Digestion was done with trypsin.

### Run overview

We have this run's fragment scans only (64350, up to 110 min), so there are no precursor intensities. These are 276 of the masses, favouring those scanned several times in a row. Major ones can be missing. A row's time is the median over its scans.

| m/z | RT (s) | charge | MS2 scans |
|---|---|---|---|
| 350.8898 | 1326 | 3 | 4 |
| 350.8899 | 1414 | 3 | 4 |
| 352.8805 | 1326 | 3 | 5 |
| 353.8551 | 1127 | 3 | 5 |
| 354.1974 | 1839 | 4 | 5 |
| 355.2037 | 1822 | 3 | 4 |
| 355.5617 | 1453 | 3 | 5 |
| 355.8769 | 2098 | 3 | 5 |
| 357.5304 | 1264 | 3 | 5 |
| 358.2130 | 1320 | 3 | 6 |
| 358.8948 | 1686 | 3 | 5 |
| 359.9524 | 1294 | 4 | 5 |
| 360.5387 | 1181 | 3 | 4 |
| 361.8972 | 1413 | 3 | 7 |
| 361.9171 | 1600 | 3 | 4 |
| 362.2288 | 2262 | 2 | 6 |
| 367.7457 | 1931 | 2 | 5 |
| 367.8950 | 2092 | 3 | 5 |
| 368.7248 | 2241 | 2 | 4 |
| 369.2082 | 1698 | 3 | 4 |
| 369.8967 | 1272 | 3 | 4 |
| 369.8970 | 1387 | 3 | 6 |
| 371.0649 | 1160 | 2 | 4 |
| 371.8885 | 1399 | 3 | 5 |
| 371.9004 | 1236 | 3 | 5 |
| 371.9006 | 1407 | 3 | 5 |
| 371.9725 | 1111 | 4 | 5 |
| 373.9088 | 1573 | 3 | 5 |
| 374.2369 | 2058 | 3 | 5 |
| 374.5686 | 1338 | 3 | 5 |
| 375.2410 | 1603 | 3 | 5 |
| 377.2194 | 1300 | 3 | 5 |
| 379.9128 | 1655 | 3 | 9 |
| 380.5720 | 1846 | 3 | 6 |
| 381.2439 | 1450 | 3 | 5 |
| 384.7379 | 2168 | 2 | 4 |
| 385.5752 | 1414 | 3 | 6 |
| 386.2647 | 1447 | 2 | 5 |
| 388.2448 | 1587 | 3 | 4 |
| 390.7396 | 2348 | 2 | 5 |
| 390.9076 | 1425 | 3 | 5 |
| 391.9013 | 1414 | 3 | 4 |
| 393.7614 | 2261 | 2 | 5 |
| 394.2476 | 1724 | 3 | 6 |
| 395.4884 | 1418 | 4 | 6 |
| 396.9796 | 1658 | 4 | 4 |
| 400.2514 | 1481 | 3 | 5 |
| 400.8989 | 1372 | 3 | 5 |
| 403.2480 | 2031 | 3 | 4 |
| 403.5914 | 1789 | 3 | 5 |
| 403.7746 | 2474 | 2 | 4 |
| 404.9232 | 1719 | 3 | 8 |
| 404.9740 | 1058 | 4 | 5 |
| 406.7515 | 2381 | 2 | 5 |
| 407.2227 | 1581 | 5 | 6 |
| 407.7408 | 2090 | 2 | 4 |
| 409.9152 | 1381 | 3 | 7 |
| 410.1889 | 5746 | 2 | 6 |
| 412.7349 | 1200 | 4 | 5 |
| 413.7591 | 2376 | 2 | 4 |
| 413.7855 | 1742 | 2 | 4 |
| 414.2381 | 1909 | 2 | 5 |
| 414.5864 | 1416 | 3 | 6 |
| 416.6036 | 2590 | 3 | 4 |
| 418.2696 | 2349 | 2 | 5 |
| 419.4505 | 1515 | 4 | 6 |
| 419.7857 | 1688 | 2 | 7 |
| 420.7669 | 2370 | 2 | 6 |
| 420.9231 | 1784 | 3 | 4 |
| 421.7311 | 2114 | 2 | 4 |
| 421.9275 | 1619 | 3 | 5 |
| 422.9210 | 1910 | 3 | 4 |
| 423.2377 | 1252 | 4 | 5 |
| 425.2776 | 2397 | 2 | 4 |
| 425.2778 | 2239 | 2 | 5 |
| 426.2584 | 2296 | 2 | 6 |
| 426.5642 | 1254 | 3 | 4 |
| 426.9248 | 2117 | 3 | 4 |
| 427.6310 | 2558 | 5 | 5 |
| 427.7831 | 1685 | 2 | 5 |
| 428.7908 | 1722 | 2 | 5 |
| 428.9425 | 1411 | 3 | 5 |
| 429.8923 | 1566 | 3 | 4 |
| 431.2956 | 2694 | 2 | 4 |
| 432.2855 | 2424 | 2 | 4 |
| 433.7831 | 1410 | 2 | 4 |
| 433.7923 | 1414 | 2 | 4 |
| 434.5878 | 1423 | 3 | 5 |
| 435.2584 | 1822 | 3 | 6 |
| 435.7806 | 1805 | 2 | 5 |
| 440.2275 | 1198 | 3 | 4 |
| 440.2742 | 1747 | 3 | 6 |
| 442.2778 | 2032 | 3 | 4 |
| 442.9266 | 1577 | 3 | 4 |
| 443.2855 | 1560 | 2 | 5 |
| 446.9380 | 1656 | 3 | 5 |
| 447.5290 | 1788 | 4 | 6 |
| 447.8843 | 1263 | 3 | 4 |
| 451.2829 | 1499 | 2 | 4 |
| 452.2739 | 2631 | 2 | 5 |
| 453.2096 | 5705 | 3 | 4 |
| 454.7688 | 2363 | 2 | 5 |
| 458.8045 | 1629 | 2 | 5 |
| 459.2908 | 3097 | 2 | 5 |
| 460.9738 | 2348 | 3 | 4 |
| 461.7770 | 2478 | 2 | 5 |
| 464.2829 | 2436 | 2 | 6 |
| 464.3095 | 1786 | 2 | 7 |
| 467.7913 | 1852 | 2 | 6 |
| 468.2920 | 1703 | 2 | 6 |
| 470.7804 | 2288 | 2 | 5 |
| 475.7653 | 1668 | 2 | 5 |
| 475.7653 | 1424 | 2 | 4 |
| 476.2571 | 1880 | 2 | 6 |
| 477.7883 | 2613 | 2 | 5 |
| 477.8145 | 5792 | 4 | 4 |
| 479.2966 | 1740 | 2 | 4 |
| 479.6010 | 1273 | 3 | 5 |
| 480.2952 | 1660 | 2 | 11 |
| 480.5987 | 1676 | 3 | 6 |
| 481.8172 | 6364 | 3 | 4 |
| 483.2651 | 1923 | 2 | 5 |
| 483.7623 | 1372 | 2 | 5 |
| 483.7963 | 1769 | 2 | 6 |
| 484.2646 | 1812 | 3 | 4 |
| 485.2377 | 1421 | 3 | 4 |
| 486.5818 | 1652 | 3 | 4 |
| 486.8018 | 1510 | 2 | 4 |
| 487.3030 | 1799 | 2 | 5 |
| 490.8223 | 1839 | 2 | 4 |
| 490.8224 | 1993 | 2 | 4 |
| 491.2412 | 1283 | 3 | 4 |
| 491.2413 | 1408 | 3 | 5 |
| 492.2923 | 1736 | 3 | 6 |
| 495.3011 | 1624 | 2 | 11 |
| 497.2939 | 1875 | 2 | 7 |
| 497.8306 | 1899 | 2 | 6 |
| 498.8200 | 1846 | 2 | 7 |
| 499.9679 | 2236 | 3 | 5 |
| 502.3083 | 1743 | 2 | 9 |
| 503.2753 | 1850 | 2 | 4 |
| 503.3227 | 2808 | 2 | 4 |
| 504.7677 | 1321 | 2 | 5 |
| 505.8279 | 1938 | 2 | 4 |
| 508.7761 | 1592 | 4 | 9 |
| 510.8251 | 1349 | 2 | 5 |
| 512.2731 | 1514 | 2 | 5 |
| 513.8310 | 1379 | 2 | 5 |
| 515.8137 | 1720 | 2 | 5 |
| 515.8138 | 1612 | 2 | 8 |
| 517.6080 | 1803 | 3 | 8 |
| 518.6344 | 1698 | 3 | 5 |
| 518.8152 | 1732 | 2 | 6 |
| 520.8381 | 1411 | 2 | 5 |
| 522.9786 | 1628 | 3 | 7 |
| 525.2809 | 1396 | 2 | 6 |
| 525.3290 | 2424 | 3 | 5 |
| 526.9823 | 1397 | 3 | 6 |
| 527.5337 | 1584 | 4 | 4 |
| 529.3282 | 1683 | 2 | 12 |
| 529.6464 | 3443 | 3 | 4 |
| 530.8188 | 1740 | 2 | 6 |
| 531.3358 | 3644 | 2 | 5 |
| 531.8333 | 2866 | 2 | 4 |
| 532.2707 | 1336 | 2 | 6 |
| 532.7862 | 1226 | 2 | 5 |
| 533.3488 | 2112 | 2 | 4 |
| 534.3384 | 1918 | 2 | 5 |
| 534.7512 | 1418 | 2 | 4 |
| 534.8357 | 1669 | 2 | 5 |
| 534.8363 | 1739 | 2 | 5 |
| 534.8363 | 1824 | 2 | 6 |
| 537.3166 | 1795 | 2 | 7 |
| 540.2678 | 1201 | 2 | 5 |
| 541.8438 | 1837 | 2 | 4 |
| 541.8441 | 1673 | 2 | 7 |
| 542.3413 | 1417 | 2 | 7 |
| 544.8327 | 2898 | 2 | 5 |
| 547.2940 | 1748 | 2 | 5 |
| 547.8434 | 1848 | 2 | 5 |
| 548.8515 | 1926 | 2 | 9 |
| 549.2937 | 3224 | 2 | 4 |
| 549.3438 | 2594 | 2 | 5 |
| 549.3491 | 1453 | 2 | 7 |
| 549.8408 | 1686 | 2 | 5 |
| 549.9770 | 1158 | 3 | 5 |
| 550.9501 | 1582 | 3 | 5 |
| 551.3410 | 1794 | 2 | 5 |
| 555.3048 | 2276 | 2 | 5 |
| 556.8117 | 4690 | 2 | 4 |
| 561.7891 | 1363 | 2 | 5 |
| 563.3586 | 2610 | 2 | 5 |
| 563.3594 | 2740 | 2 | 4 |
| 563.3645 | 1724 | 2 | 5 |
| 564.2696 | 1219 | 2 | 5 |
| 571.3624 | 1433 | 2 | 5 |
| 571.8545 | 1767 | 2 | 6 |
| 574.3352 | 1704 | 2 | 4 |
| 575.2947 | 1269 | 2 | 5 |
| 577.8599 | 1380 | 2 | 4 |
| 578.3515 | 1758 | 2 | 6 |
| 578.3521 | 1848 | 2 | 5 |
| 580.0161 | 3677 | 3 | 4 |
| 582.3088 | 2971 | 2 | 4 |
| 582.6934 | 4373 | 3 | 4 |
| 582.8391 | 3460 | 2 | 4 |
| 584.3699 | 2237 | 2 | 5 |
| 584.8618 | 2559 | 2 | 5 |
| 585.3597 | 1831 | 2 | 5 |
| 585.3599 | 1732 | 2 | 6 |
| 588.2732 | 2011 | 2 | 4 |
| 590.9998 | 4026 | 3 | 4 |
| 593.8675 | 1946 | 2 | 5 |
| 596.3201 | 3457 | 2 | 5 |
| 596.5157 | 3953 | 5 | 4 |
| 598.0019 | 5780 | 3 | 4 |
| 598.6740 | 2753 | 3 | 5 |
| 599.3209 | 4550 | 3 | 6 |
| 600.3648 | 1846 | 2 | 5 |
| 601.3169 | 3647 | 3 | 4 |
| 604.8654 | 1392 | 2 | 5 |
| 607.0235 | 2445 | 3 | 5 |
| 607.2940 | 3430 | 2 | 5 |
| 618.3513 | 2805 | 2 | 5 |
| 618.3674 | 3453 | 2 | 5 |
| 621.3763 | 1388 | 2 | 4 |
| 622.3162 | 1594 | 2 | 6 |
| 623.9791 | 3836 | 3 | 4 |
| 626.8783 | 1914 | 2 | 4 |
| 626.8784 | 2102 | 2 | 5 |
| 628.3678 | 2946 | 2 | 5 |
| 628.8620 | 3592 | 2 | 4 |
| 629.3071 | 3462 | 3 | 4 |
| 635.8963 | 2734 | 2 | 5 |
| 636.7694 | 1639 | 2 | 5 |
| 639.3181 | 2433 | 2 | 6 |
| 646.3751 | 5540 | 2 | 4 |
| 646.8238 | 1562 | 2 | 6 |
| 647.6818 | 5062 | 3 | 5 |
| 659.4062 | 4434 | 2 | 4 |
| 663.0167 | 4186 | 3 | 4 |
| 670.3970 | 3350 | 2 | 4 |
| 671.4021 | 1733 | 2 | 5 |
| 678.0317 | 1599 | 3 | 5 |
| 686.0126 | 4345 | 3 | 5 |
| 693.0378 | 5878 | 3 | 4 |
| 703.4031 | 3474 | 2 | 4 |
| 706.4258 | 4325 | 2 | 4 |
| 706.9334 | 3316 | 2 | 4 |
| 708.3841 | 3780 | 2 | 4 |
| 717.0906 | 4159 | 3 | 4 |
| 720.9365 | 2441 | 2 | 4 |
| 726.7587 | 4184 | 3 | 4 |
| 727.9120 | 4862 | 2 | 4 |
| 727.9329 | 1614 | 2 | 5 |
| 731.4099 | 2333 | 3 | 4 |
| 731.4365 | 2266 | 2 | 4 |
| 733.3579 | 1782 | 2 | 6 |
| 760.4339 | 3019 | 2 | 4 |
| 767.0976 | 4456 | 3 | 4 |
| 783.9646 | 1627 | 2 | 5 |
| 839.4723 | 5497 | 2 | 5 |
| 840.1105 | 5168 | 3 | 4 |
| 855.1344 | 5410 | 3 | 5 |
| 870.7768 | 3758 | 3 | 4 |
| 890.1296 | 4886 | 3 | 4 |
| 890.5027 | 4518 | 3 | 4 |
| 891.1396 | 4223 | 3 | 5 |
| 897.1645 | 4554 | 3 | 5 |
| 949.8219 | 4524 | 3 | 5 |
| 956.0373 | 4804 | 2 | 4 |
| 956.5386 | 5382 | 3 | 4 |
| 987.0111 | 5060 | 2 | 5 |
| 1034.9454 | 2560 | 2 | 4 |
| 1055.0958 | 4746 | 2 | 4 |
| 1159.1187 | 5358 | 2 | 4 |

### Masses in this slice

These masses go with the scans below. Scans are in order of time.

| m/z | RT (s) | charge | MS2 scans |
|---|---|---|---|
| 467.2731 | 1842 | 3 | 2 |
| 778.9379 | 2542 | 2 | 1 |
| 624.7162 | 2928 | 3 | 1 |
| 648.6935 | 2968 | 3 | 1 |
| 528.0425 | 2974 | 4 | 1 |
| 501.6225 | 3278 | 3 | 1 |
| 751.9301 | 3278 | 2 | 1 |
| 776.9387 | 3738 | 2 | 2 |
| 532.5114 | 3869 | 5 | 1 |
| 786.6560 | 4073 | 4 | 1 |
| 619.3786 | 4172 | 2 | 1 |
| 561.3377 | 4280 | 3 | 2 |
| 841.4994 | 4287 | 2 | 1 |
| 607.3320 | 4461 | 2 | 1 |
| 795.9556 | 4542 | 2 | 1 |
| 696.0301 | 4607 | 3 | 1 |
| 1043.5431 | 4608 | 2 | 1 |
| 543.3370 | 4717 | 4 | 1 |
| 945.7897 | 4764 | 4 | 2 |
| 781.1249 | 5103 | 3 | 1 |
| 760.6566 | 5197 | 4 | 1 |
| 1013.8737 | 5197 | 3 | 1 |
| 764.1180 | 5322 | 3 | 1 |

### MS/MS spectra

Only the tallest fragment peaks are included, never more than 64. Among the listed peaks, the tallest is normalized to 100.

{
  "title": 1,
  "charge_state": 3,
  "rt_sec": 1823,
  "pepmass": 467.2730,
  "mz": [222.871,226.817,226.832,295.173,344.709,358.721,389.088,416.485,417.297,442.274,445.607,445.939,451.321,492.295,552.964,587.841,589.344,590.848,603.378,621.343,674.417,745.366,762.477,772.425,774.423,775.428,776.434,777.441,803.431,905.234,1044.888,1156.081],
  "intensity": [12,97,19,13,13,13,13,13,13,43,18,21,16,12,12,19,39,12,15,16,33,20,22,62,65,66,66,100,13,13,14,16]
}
Top candidate: none found

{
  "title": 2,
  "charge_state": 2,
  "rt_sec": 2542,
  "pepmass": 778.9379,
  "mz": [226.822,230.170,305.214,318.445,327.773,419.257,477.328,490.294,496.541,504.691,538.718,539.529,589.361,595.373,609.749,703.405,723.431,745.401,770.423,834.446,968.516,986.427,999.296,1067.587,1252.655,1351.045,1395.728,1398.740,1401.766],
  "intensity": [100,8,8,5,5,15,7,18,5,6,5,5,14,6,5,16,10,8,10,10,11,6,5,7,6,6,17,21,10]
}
Top candidate: [TMTpro]-NAVNMQGSK[TMTpro]
Est. probability: 0.99
Peak annotations: 305.214 = tag ion; 419.257 = b1; 490.294 = b2; 589.361 = b3; 595.373 = y3; 703.405 = b4; 723.431 = y4; 770.423 = prec-NH3²⁺; 834.446 = b5; 968.516 = y6; 1067.587 = y7

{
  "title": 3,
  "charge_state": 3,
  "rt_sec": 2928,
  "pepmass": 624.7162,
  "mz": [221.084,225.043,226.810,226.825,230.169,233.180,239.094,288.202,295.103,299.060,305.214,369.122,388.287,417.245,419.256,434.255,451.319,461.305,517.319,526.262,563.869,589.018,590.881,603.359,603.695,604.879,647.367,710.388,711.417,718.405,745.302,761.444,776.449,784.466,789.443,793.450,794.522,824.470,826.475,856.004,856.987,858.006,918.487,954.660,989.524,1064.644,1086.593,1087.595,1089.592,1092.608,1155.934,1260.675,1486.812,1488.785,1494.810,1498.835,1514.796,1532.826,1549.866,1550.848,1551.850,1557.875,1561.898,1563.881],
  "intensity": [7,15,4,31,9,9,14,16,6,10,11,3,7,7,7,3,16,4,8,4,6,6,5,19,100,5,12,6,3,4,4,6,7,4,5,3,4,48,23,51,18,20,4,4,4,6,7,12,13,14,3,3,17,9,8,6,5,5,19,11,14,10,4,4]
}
Top candidate: [TMTpro]-NLDAAEAK[TMTpro]K[TMTpro]
Est. probability: 0.90
Peak annotations: 305.214 = tag ion; 419.256 = b1; 451.319 = y1; 604.879 = y6-NH3²⁺; 647.367 = b3; 711.417 = b8²⁺; 718.405 = b4; 761.444 = a5; 789.443 = b5; 918.487 = b6; 954.660 = y3; 989.524 = b7

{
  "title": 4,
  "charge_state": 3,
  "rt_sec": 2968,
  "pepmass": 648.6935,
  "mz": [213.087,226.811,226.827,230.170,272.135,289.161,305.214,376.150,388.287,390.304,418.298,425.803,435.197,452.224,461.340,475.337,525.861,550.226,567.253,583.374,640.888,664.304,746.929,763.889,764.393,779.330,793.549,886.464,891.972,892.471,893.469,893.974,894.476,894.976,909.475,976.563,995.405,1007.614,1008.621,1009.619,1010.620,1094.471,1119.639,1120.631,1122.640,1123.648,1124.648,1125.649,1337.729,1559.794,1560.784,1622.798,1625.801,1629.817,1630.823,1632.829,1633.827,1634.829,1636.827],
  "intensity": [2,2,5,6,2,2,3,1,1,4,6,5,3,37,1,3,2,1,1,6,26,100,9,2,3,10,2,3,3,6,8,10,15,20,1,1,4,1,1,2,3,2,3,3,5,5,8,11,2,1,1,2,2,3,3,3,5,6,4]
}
Top candidate: [TMTpro]-IK[TMTpro]VTDDPDYNR
Est. probability: 0.99
Peak annotations: 213.087 = internal DP; 272.135 = y2-NH3; 289.161 = y2; 305.214 = tag ion; 376.150 = internal PDY; 390.304 = a1; 418.298 = b1; 425.803 = b2²⁺; 435.197 = y3-NH3; 452.224 = y3; 475.337 = b3²⁺; 525.861 = b4²⁺; 550.226 = y4-NH3; 567.253 = y4; 583.374 = b5²⁺; 640.888 = b6²⁺; 664.304 = y5; 746.929 = b8²⁺; 763.889 = y10²⁺; 764.393 = y10²⁺ 13C; 779.330 = y6; 995.405 = y8; 1094.471 = y9

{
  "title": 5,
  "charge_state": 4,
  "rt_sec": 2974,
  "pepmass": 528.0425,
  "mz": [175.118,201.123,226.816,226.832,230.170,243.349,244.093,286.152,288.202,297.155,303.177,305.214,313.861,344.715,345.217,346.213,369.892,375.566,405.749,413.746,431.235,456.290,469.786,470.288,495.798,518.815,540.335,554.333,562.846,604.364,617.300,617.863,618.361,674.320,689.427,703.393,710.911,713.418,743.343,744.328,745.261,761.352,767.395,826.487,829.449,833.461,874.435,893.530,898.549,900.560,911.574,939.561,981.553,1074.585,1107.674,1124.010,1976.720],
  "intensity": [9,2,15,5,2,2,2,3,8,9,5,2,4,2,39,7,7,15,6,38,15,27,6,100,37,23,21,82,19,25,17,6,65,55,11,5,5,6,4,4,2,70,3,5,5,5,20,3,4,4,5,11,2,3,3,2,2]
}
Top candidate: [TMTpro]-RLDHLPAQLSGGEQQR
Est. probability: 0.99
Peak annotations: 175.118 = y1; 201.123 = internal LS; 244.093 = internal GGE; 286.152 = y2-NH3; 297.155 = internal PAQ; 303.177 = y2; 305.214 = tag ion; 313.861 = b5³⁺; 345.217 = b3²⁺; 346.213 = b6³⁺; 369.892 = b7³⁺; 413.746 = b4²⁺; 431.235 = y3; 470.288 = b5²⁺; 518.815 = b6²⁺; 554.333 = b7²⁺; 617.300 = y5; 618.361 = b8²⁺; 674.320 = y6; 689.427 = b3; 743.343 = y7-H2O; 744.328 = y7-NH3; 761.352 = y7; 826.487 = b4; 874.435 = y8; 911.574 = a5; 939.561 = b5

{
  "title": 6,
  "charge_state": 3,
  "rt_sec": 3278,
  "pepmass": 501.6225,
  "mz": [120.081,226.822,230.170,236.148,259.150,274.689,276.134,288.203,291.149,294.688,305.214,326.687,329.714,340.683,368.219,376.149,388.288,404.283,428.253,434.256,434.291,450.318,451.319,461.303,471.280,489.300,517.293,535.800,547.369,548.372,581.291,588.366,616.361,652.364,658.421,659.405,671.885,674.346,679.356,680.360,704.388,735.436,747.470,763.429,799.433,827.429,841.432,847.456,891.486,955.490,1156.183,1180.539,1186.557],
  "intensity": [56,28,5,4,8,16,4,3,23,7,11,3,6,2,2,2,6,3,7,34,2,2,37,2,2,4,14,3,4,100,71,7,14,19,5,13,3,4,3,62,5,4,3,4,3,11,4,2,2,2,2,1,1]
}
Top candidate: [TMTpro]-EM[Oxidation]VFQPK[TMTpro]
Est. probability: 0.99
Peak annotations: 120.081 = imm(F); 274.689 = y2²⁺; 276.134 = internal FQ; 305.214 = tag ion; 434.256 = b1; 434.291 = y1-NH3; 451.319 = y1; 517.293 = b2-CH4SO; 548.372 = y2; 581.291 = b2; 616.361 = b3-CH4SO; 652.364 = a3; 658.421 = y3-H2O; 659.405 = y3-NH3; 680.360 = b3; 763.429 = b4-CH4SO; 799.433 = a4; 827.429 = b4; 891.486 = b5-CH4SO; 955.490 = b5

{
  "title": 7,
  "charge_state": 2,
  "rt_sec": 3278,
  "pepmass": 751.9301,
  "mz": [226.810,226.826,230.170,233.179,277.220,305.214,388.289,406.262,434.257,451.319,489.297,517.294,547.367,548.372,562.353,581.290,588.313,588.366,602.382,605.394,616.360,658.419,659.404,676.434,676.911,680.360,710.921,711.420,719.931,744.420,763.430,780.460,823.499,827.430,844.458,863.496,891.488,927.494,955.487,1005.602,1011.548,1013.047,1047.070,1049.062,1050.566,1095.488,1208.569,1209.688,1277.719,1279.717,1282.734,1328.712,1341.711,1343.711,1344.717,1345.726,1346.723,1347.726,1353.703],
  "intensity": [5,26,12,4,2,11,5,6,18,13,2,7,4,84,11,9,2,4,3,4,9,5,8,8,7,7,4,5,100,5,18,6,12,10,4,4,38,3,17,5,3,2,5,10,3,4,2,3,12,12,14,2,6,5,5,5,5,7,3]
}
Same neutral mass as scan 6, at another charge and at about the same time. The peaks in common include that scan's b1, b2, b3, b4, b5, y1 and y2.
Top candidate: [TMTpro]-EM[Oxidation]VFQPK[TMTpro]
Est. probability: 0.99
Peak annotations: 305.214 = tag ion; 406.262 = a1; 434.257 = b1; 451.319 = y1; 517.294 = b2-CH4SO; 548.372 = y2; 581.290 = b2; 616.360 = b3-CH4SO; 658.419 = y3-H2O; 659.404 = y3-NH3; 676.434 = y3; 680.360 = b3; 719.931 = prec-CH4SO²⁺; 763.430 = b4-CH4SO; 823.499 = y4; 827.430 = b4; 891.488 = b5-CH4SO; 927.494 = a5; 955.487 = b5; 1005.602 = y6-CH4SO

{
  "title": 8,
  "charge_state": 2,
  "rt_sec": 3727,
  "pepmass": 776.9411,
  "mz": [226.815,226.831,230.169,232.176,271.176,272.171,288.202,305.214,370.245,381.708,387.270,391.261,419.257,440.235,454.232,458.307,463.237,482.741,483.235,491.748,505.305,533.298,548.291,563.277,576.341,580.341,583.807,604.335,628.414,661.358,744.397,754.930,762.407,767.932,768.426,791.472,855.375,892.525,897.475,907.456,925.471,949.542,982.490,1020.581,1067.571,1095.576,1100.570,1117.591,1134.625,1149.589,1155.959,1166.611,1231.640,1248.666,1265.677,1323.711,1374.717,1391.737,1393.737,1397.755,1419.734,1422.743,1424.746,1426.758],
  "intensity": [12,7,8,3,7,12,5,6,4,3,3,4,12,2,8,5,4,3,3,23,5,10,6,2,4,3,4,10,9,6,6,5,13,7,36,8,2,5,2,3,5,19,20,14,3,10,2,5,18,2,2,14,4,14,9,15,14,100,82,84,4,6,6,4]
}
Top candidate: [TMTpro]-NNAGTYGLAVIR
Est. probability: 0.99
Peak annotations: 271.176 = y2-NH3; 288.202 = y2; 305.214 = tag ion; 370.245 = y3-NH3; 387.270 = y3; 391.261 = a1; 419.257 = b1; 458.307 = y4; 505.305 = a2; 533.298 = b2; 576.341 = a3; 604.335 = b3; 628.414 = y6; 661.358 = b4; 744.397 = b5-H2O; 762.407 = b5; 767.932 = prec-H2O²⁺; 768.426 = prec-NH3²⁺; 791.472 = y7; 892.525 = y8; 897.475 = a6; 907.456 = b6-H2O; 925.471 = b6; 949.542 = y9; 982.490 = b7; 1020.581 = y10; 1095.576 = b8; 1117.591 = y11-NH3; 1134.625 = y11; 1149.589 = b9-NH3; 1166.611 = b9; 1265.677 = b10

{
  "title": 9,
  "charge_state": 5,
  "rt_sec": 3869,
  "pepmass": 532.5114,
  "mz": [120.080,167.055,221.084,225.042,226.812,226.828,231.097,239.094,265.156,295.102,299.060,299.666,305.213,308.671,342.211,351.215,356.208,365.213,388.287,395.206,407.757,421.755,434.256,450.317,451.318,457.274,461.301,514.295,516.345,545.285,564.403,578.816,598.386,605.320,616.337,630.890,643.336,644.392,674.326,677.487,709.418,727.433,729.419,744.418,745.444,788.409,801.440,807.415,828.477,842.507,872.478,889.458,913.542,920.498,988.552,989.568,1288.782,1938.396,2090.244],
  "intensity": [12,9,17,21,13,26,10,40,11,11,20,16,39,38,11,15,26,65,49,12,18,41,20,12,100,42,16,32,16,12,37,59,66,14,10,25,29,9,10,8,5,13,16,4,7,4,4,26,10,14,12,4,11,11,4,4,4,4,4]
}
Top candidate: [TMTpro]-SHSLIANEELK[TMTpro]TEFK[TMTpro]
Est. probability: 0.99
Peak annotations: 120.080 = imm(F); 231.097 = internal TE; 265.156 = b2²⁺; 299.666 = b3-H2O²⁺; 305.213 = tag ion; 308.671 = b3²⁺; 356.208 = b4-H2O²⁺; 365.213 = b4²⁺; 421.755 = b5²⁺; 451.318 = y1; 457.274 = b6²⁺; 514.295 = b7²⁺; 578.816 = b8²⁺; 598.386 = y2; 616.337 = b3; 630.890 = y5²⁺; 643.336 = b9²⁺; 709.418 = y3-H2O; 727.433 = y3; 729.419 = b4; 828.477 = y4; 842.507 = b5; 913.542 = b6

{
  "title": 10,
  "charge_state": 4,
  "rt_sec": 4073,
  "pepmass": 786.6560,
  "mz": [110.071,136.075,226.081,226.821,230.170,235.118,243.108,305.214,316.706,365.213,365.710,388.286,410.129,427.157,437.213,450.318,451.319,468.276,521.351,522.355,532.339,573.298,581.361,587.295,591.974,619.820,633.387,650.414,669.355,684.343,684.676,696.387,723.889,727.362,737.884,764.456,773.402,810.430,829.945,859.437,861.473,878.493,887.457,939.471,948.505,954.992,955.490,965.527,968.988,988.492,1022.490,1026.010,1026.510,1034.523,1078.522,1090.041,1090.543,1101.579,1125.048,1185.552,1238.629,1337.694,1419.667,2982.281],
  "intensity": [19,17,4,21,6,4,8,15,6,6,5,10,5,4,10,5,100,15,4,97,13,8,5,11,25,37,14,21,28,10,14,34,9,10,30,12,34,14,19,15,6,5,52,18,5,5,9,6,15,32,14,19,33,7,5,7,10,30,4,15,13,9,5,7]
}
Top candidate: [TMTpro]-YIDYELHVHALDYNQSNNQAK[TMTpro]
Est. probability: 0.99
Peak annotations: 110.071 = imm(H); 136.075 = imm(Y); 243.108 = internal NQ; 305.214 = tag ion; 437.213 = internal HALD; 451.319 = y1; 468.276 = b1; 522.355 = y2; 581.361 = b2; 591.974 = b12³⁺; 619.820 = b7²⁺; 633.387 = y3-NH3; 650.414 = y3; 669.355 = b8²⁺; 684.343 = b14³⁺; 684.676 = b14³⁺ 13C; 696.387 = b3; 737.884 = b9²⁺; 764.456 = y4; 773.402 = b10²⁺; 829.945 = b11²⁺; 861.473 = y5-NH3; 878.493 = y5; 887.457 = b12²⁺; 948.505 = y6-NH3; 965.527 = y6; 968.988 = b13²⁺; 988.492 = b5; 1026.010 = b14²⁺; 1026.510 = b14²⁺ 13C; 1090.041 = b15²⁺; 1090.543 = b15²⁺ 13C; 1101.579 = b6; 1125.048 = b16-NH3²⁺; 1238.629 = b7; 1337.694 = b8
Likely co-fragmented peptide: [TMTpro]-NLYDEPHYYSALSYYR, 3+, precursor 786.72. Ions: 532.339 = b2; 810.430 = b4; 939.471 = b5; 1022.490 = y8; 1185.552 = y9; 1419.667 = y11

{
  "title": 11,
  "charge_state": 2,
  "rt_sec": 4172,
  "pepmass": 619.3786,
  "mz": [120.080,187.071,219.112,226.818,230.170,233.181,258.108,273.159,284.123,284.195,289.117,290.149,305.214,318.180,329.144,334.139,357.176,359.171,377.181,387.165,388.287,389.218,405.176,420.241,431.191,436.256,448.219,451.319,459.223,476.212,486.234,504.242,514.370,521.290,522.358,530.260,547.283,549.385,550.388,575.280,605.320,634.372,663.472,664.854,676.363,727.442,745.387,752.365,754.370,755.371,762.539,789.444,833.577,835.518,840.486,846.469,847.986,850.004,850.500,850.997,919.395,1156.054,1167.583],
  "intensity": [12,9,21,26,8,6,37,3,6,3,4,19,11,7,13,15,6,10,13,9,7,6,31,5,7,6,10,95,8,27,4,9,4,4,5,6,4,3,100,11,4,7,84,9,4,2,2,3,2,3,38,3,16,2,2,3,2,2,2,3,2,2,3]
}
Top candidate: ADAFAVIVK[TMTpro]
Est. probability: 0.99
Peak annotations: 120.080 = imm(F); 187.071 = b2; 219.112 = internal AF; 258.108 = b3; 284.195 = internal AVI; 290.149 = internal AFA; 305.214 = tag ion; 318.180 = internal FAV; 334.139 = internal DAF; 377.181 = a4; 387.165 = b4-H2O; 389.218 = internal AFAV; 405.176 = b4; 448.219 = a5; 451.319 = y1; 476.212 = b5; 547.283 = a6; 550.388 = y2; 575.280 = b6; 663.472 = y3; 762.539 = y4; 833.577 = y5

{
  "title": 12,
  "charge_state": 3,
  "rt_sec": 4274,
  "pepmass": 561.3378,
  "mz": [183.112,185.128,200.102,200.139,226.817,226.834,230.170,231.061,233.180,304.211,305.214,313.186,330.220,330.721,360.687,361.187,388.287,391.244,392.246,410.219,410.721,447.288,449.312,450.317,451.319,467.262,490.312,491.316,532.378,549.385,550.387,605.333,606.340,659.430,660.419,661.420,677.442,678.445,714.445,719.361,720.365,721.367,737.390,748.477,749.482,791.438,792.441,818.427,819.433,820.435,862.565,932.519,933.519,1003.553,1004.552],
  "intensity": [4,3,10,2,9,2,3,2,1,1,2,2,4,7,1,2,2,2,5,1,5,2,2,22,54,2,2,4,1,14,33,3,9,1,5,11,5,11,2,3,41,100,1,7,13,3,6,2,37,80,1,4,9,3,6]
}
Top candidate: [TMTpro]-SVDDVIAQVK[TMTpro]
Est. probability: 0.99
Peak annotations: 185.128 = internal IA; 200.102 = internal AQ; 231.061 = internal DD; 305.214 = tag ion; 313.186 = internal IAQ; 392.246 = b1; 451.319 = y1; 491.316 = b2; 532.378 = y2-H2O; 550.387 = y2; 606.340 = b3; 661.420 = y3-NH3; 678.445 = y3; 721.367 = b4; 749.482 = y4; 792.441 = a5; 820.435 = b5; 862.565 = y5; 933.519 = b6; 1004.552 = b7

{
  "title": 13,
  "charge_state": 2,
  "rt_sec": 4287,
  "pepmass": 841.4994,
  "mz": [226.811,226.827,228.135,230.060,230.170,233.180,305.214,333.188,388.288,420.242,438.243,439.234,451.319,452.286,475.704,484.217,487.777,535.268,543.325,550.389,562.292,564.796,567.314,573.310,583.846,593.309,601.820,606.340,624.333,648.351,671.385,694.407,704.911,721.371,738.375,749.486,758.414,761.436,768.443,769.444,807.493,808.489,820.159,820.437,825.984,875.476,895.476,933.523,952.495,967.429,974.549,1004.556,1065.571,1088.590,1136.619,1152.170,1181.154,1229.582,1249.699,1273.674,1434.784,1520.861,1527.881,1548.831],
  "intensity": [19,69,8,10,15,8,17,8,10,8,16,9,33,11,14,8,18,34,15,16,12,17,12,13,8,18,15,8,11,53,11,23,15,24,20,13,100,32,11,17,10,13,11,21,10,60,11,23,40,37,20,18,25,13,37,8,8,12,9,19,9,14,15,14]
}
Same neutral mass as scan 12, in a different charge state and at about the same time. Shared peaks include scan 12's b3, b4, b5, b6, b7, y1, y2 and y4.
Top candidate: [TMTpro]-SVDDVIAQVK[TMTpro]
Est. probability: 0.90
Peak annotations: 305.214 = tag ion; 451.319 = y1; 550.389 = y2; 606.340 = b3; 721.371 = b4; 749.486 = y4; 820.437 = b5; 933.523 = b6; 1004.556 = b7

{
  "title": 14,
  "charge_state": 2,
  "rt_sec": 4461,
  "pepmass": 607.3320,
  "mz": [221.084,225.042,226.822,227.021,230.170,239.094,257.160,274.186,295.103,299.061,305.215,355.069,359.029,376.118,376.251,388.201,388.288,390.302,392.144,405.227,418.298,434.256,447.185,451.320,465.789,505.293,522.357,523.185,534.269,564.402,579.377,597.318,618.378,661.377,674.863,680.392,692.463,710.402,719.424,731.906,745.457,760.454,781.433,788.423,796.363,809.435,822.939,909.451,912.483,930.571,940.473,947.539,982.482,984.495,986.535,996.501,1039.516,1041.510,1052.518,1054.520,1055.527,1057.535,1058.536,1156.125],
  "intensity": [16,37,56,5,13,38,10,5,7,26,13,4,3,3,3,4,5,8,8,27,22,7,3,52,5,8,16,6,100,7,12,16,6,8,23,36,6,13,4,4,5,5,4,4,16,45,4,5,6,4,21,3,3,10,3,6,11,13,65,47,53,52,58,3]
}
Top candidate: none found

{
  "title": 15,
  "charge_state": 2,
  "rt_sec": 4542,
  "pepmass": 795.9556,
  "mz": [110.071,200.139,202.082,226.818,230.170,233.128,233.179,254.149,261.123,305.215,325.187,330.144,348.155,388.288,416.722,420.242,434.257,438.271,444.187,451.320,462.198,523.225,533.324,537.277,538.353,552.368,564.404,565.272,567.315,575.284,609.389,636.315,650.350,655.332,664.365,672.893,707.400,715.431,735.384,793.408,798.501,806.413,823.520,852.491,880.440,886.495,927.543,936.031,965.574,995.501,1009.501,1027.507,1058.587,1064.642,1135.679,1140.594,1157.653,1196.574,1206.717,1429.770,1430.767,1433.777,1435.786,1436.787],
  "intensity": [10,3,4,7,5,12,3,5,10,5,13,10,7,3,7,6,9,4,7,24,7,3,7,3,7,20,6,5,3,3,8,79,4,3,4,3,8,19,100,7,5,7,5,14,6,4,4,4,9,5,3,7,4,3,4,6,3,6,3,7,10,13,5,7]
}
Top candidate: [TMTpro]-EVMESFIK[TMTpro]
Est. probability: 0.99
Peak annotations: 305.215 = tag ion; 434.257 = b1; 451.320 = y1; 533.324 = b2; 564.404 = y2; 664.365 = b3; 793.408 = b4; 798.501 = y4; 880.440 = b5; 927.543 = y5; 1009.501 = b6-H2O; 1027.507 = b6; 1058.587 = y6; 1140.594 = b7; 1157.653 = y7

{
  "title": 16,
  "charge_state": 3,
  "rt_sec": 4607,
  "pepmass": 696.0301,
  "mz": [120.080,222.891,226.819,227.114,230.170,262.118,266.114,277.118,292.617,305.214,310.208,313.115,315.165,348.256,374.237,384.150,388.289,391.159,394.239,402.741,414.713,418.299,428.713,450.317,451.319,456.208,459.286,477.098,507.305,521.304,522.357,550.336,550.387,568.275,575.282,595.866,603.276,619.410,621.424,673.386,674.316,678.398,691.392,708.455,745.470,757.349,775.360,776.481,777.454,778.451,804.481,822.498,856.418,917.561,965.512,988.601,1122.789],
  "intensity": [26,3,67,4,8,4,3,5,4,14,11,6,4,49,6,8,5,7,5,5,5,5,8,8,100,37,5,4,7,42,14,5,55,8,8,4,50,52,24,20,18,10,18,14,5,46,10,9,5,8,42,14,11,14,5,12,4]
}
Top candidate: [TMTpro]-C[Trioxidation]FATVNFENSAVK[TMTpro]
Est. probability: 0.90
Peak annotations: 120.080 = imm(F); 262.118 = internal NF; 277.118 = internal FE; 305.214 = tag ion; 315.165 = internal TVN; 391.159 = internal NFE; 451.319 = y1; 456.208 = b1; 550.387 = y2; 575.282 = a2; 603.276 = b2; 621.424 = y3; 674.316 = b3; 708.455 = y4; 757.349 = b4-H2O; 775.360 = b4; 804.481 = y5-H2O; 822.498 = y5; 856.418 = b5-H2O

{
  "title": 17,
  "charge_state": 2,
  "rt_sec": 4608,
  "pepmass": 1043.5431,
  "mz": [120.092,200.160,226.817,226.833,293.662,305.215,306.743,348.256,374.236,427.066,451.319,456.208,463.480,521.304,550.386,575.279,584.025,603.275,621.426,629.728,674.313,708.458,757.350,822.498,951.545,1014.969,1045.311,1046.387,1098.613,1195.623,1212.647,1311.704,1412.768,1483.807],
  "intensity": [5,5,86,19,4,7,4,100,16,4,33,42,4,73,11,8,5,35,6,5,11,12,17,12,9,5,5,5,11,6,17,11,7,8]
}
The same neutral mass as scan 16, in a different charge state and at about the same time. The peaks in common include that scan's b1, b2, b3, y1, y2, y3, y4 and y5.
Top candidate: [TMTpro]-C[Trioxidation]FATVNFENSAVK[TMTpro]
Est. probability: 0.90
Peak annotations: 305.215 = tag ion; 451.319 = y1; 456.208 = b1; 550.386 = y2; 575.279 = a2; 603.275 = b2; 621.426 = y3; 674.313 = b3; 708.458 = y4; 757.350 = b4-H2O; 822.498 = y5; 951.545 = y6; 1098.613 = y7; 1195.623 = y8-NH3; 1212.647 = y8; 1412.768 = y10; 1483.807 = y11

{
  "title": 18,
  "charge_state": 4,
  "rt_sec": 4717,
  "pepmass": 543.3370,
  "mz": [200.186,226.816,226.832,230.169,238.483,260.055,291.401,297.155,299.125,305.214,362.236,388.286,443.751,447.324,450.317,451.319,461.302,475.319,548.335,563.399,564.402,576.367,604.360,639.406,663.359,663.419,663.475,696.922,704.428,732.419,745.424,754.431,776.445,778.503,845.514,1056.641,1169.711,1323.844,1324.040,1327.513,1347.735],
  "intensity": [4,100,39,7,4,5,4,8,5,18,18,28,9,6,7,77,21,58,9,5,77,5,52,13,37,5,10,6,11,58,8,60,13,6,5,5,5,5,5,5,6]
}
Top candidate: [TMTpro]-GLEQIK[TMTpro]DDVLK[TMTpro]
Est. probability: 0.99
Peak annotations: 305.214 = tag ion; 362.236 = b1; 447.324 = a2; 451.319 = y1; 475.319 = b2; 548.335 = internal K[TMTpro]D; 564.402 = y2; 576.367 = a3; 604.360 = b3; 639.406 = b6²⁺; 663.359 = internal K[TMTpro]DD; 663.419 = y6²⁺; 663.475 = y3; 696.922 = b7²⁺; 704.428 = a4; 732.419 = b4; 745.424 = b8-H2O²⁺; 754.431 = b8²⁺; 776.445 = internal IK[TMTpro]DD; 778.503 = y4; 845.514 = b5

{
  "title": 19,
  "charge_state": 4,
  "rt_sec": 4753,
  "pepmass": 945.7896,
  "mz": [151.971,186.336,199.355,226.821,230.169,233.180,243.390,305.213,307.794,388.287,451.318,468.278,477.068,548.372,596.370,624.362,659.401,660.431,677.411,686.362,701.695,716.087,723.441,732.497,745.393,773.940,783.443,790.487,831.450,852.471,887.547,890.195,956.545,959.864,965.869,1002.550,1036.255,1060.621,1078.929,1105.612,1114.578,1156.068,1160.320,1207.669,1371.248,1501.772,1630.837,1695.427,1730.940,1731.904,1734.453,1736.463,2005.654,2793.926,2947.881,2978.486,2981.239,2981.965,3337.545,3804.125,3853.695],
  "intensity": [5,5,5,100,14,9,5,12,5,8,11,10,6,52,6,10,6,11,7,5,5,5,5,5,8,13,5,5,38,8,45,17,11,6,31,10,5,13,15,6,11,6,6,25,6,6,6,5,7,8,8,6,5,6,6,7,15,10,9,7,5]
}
Top candidate: [TMTpro]-YGVVEFDK[TMTpro]NGTAISLEEK[TMTpro]PLEPK[TMTpro]
Est. probability: 0.90
Peak annotations: 305.213 = tag ion; 451.318 = y1; 468.278 = b1; 548.372 = y2; 596.370 = a3; 624.362 = b3; 659.401 = y3-H2O; 660.431 = y6²⁺; 677.411 = y3; 723.441 = b4; 773.940 = b8²⁺; 790.487 = y4; 852.471 = b5; 887.547 = y5; 1060.621 = y14²⁺; 1114.578 = b7

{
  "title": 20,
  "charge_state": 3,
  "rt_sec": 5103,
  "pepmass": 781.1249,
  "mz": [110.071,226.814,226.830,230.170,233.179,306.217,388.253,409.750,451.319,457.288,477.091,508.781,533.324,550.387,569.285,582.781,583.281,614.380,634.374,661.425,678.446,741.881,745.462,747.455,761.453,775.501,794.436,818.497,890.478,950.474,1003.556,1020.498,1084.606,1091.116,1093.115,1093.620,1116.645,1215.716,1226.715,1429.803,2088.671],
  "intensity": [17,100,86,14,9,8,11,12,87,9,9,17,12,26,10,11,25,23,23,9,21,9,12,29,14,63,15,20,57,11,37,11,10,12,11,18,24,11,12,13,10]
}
Top candidate: [TMTpro]-LDELDLIVVDHPQVK[TMTpro]
Est. probability: 0.99
Peak annotations: 110.071 = imm(H); 388.253 = y4²⁺; 451.319 = y1; 533.324 = b2; 550.387 = y2; 634.374 = a3; 661.425 = y3-NH3; 678.446 = y3; 775.501 = y4; 890.478 = b5; 1003.556 = b6; 1116.645 = b7; 1215.716 = b8; 1429.803 = b10

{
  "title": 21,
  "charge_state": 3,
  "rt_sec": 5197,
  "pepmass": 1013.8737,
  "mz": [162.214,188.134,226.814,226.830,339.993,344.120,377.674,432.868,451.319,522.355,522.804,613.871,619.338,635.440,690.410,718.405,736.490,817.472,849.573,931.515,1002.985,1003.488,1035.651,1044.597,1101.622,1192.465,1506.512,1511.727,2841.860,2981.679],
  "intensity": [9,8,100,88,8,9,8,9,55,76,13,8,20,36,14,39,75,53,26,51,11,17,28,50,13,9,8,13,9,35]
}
Top candidate: [TMTpro]-GEQVVNIGSQDMNDNVWLTLAK[TMTpro]
Est. probability: 0.99
Peak annotations: 344.120 = internal NDN; 451.319 = y1; 522.355 = y2; 619.338 = b3; 635.440 = y3; 690.410 = a4; 718.405 = b4; 736.490 = y4; 817.472 = b5; 849.573 = y5; 931.515 = b6; 1035.651 = y6; 1044.597 = b7; 1101.622 = b8

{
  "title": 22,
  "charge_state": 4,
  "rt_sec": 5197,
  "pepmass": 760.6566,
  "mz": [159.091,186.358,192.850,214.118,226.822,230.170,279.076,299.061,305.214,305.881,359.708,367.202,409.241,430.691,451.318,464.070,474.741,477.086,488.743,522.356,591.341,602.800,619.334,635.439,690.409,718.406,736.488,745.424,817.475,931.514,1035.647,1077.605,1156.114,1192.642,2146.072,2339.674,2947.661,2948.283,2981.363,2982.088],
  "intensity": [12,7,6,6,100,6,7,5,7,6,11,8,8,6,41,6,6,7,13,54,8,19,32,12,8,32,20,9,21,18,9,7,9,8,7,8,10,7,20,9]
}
The same neutral mass as scan 21, in a different charge state and at about the same time. Recurring here: that scan's b4, b5, b6, y1, y2, y3, y4 and y6.
Top candidate: [TMTpro]-GEQVVNIGSQDMNDNVWLTLAK[TMTpro]
Est. probability: 0.90
Peak annotations: 159.091 = imm(W); 214.118 = internal VN; 305.214 = tag ion; 451.318 = y1; 522.356 = y2; 591.341 = a3; 619.334 = b3; 635.439 = y3; 690.409 = a4; 718.406 = b4; 736.488 = y4; 817.475 = b5; 931.514 = b6; 1035.647 = y6

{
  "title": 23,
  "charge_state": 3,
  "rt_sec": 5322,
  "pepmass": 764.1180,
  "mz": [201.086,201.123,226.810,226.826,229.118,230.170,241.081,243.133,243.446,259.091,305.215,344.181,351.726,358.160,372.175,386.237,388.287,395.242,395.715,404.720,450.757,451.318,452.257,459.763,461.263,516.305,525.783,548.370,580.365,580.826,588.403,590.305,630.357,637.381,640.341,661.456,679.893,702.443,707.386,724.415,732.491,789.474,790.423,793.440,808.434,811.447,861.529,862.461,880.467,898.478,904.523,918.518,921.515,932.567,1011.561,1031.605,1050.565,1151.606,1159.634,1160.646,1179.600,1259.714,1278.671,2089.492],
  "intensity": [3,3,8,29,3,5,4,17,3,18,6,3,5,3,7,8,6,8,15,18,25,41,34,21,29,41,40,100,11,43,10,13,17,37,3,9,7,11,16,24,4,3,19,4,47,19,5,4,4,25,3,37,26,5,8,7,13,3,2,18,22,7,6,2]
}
Top candidate: [TMTpro]-LAVNSELEVVAEAIPK[TMTpro]
Est. probability: 0.80
Alternative assignments: [TMTpro]-LAVNSELEVVAEALPK[TMTpro] (confidence 0.15)
I/L variants: identical fragment masses.
Peak annotations, taking the likeliest candidate: 305.215 = tag ion; 372.175 = internal ELE; 451.318 = y1; 548.370 = y2; 588.403 = b3; 661.456 = y3; 702.443 = b4; 732.491 = y4; 789.474 = b5; 861.529 = y5; 918.518 = b6; 932.567 = y6; 1031.605 = b7; 1160.646 = b8; 1259.714 = b9
Likely co-fragmented peptide: [TMTpro]-SLSDTLEEVLSSSGEK[TMTpro], 3+, precursor 763.75. Ions: 637.381 = y3; 707.386 = b4; 724.415 = y4; 808.434 = b5; 811.447 = y5; 898.478 = y6; 921.515 = b6; 1011.561 = y7; 1050.565 = b7; 1179.600 = b8; 1278.671 = b9

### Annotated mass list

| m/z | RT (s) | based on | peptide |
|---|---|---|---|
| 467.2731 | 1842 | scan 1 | unlabelled |
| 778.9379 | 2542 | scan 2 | [TMTpro]-NAVNMQGSK[TMTpro] |
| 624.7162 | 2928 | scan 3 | [TMTpro]-NLDAAEAK[TMTpro]K[TMTpro] |
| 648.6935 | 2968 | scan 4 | [TMTpro]-IK[TMTpro]VTDDPDYNR |
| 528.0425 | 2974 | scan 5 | [TMTpro]-RLDHLPAQLSGGEQQR |
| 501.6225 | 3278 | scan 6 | [TMTpro]-EM[Oxidation]VFQPK[TMTpro] |
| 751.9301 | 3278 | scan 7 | [TMTpro]-EM[Oxidation]VFQPK[TMTpro] |
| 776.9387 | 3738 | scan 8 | [TMTpro]-NNAGTYGLAVIR |
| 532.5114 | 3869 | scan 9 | [TMTpro]-SHSLIANEELK[TMTpro]TEFK[TMTpro] |
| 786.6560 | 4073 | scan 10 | [TMTpro]-YIDYELHVHALDYNQSNNQAK[TMTpro] |
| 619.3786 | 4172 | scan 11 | ADAFAVIVK[TMTpro] |
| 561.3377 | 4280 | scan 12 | [TMTpro]-SVDDVIAQVK[TMTpro] |
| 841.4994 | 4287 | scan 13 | [TMTpro]-SVDDVIAQVK[TMTpro] |
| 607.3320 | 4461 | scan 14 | unlabelled |
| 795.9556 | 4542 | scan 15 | [TMTpro]-EVMESFIK[TMTpro] |
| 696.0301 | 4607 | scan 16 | [TMTpro]-C[Trioxidation]FATVNFENSAVK[TMTpro] |
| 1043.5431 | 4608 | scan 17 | [TMTpro]-C[Trioxidation]FATVNFENSAVK[TMTpro] |
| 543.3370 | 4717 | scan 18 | [TMTpro]-GLEQIK[TMTpro]DDVLK[TMTpro] |
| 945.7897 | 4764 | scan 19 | [TMTpro]-YGVVEFDK[TMTpro]NGTAISLEEK[TMTpro]PLEPK[TMTpro] |
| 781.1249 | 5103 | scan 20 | [TMTpro]-LDELDLIVVDHPQVK[TMTpro] |
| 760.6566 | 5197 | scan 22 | [TMTpro]-GEQVVNIGSQDMNDNVWLTLAK[TMTpro] |
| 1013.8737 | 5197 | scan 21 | [TMTpro]-GEQVVNIGSQDMNDNVWLTLAK[TMTpro] |
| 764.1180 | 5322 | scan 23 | [TMTpro]-LAVNSELEVVAEAIPK[TMTpro] (I or L uncertain) |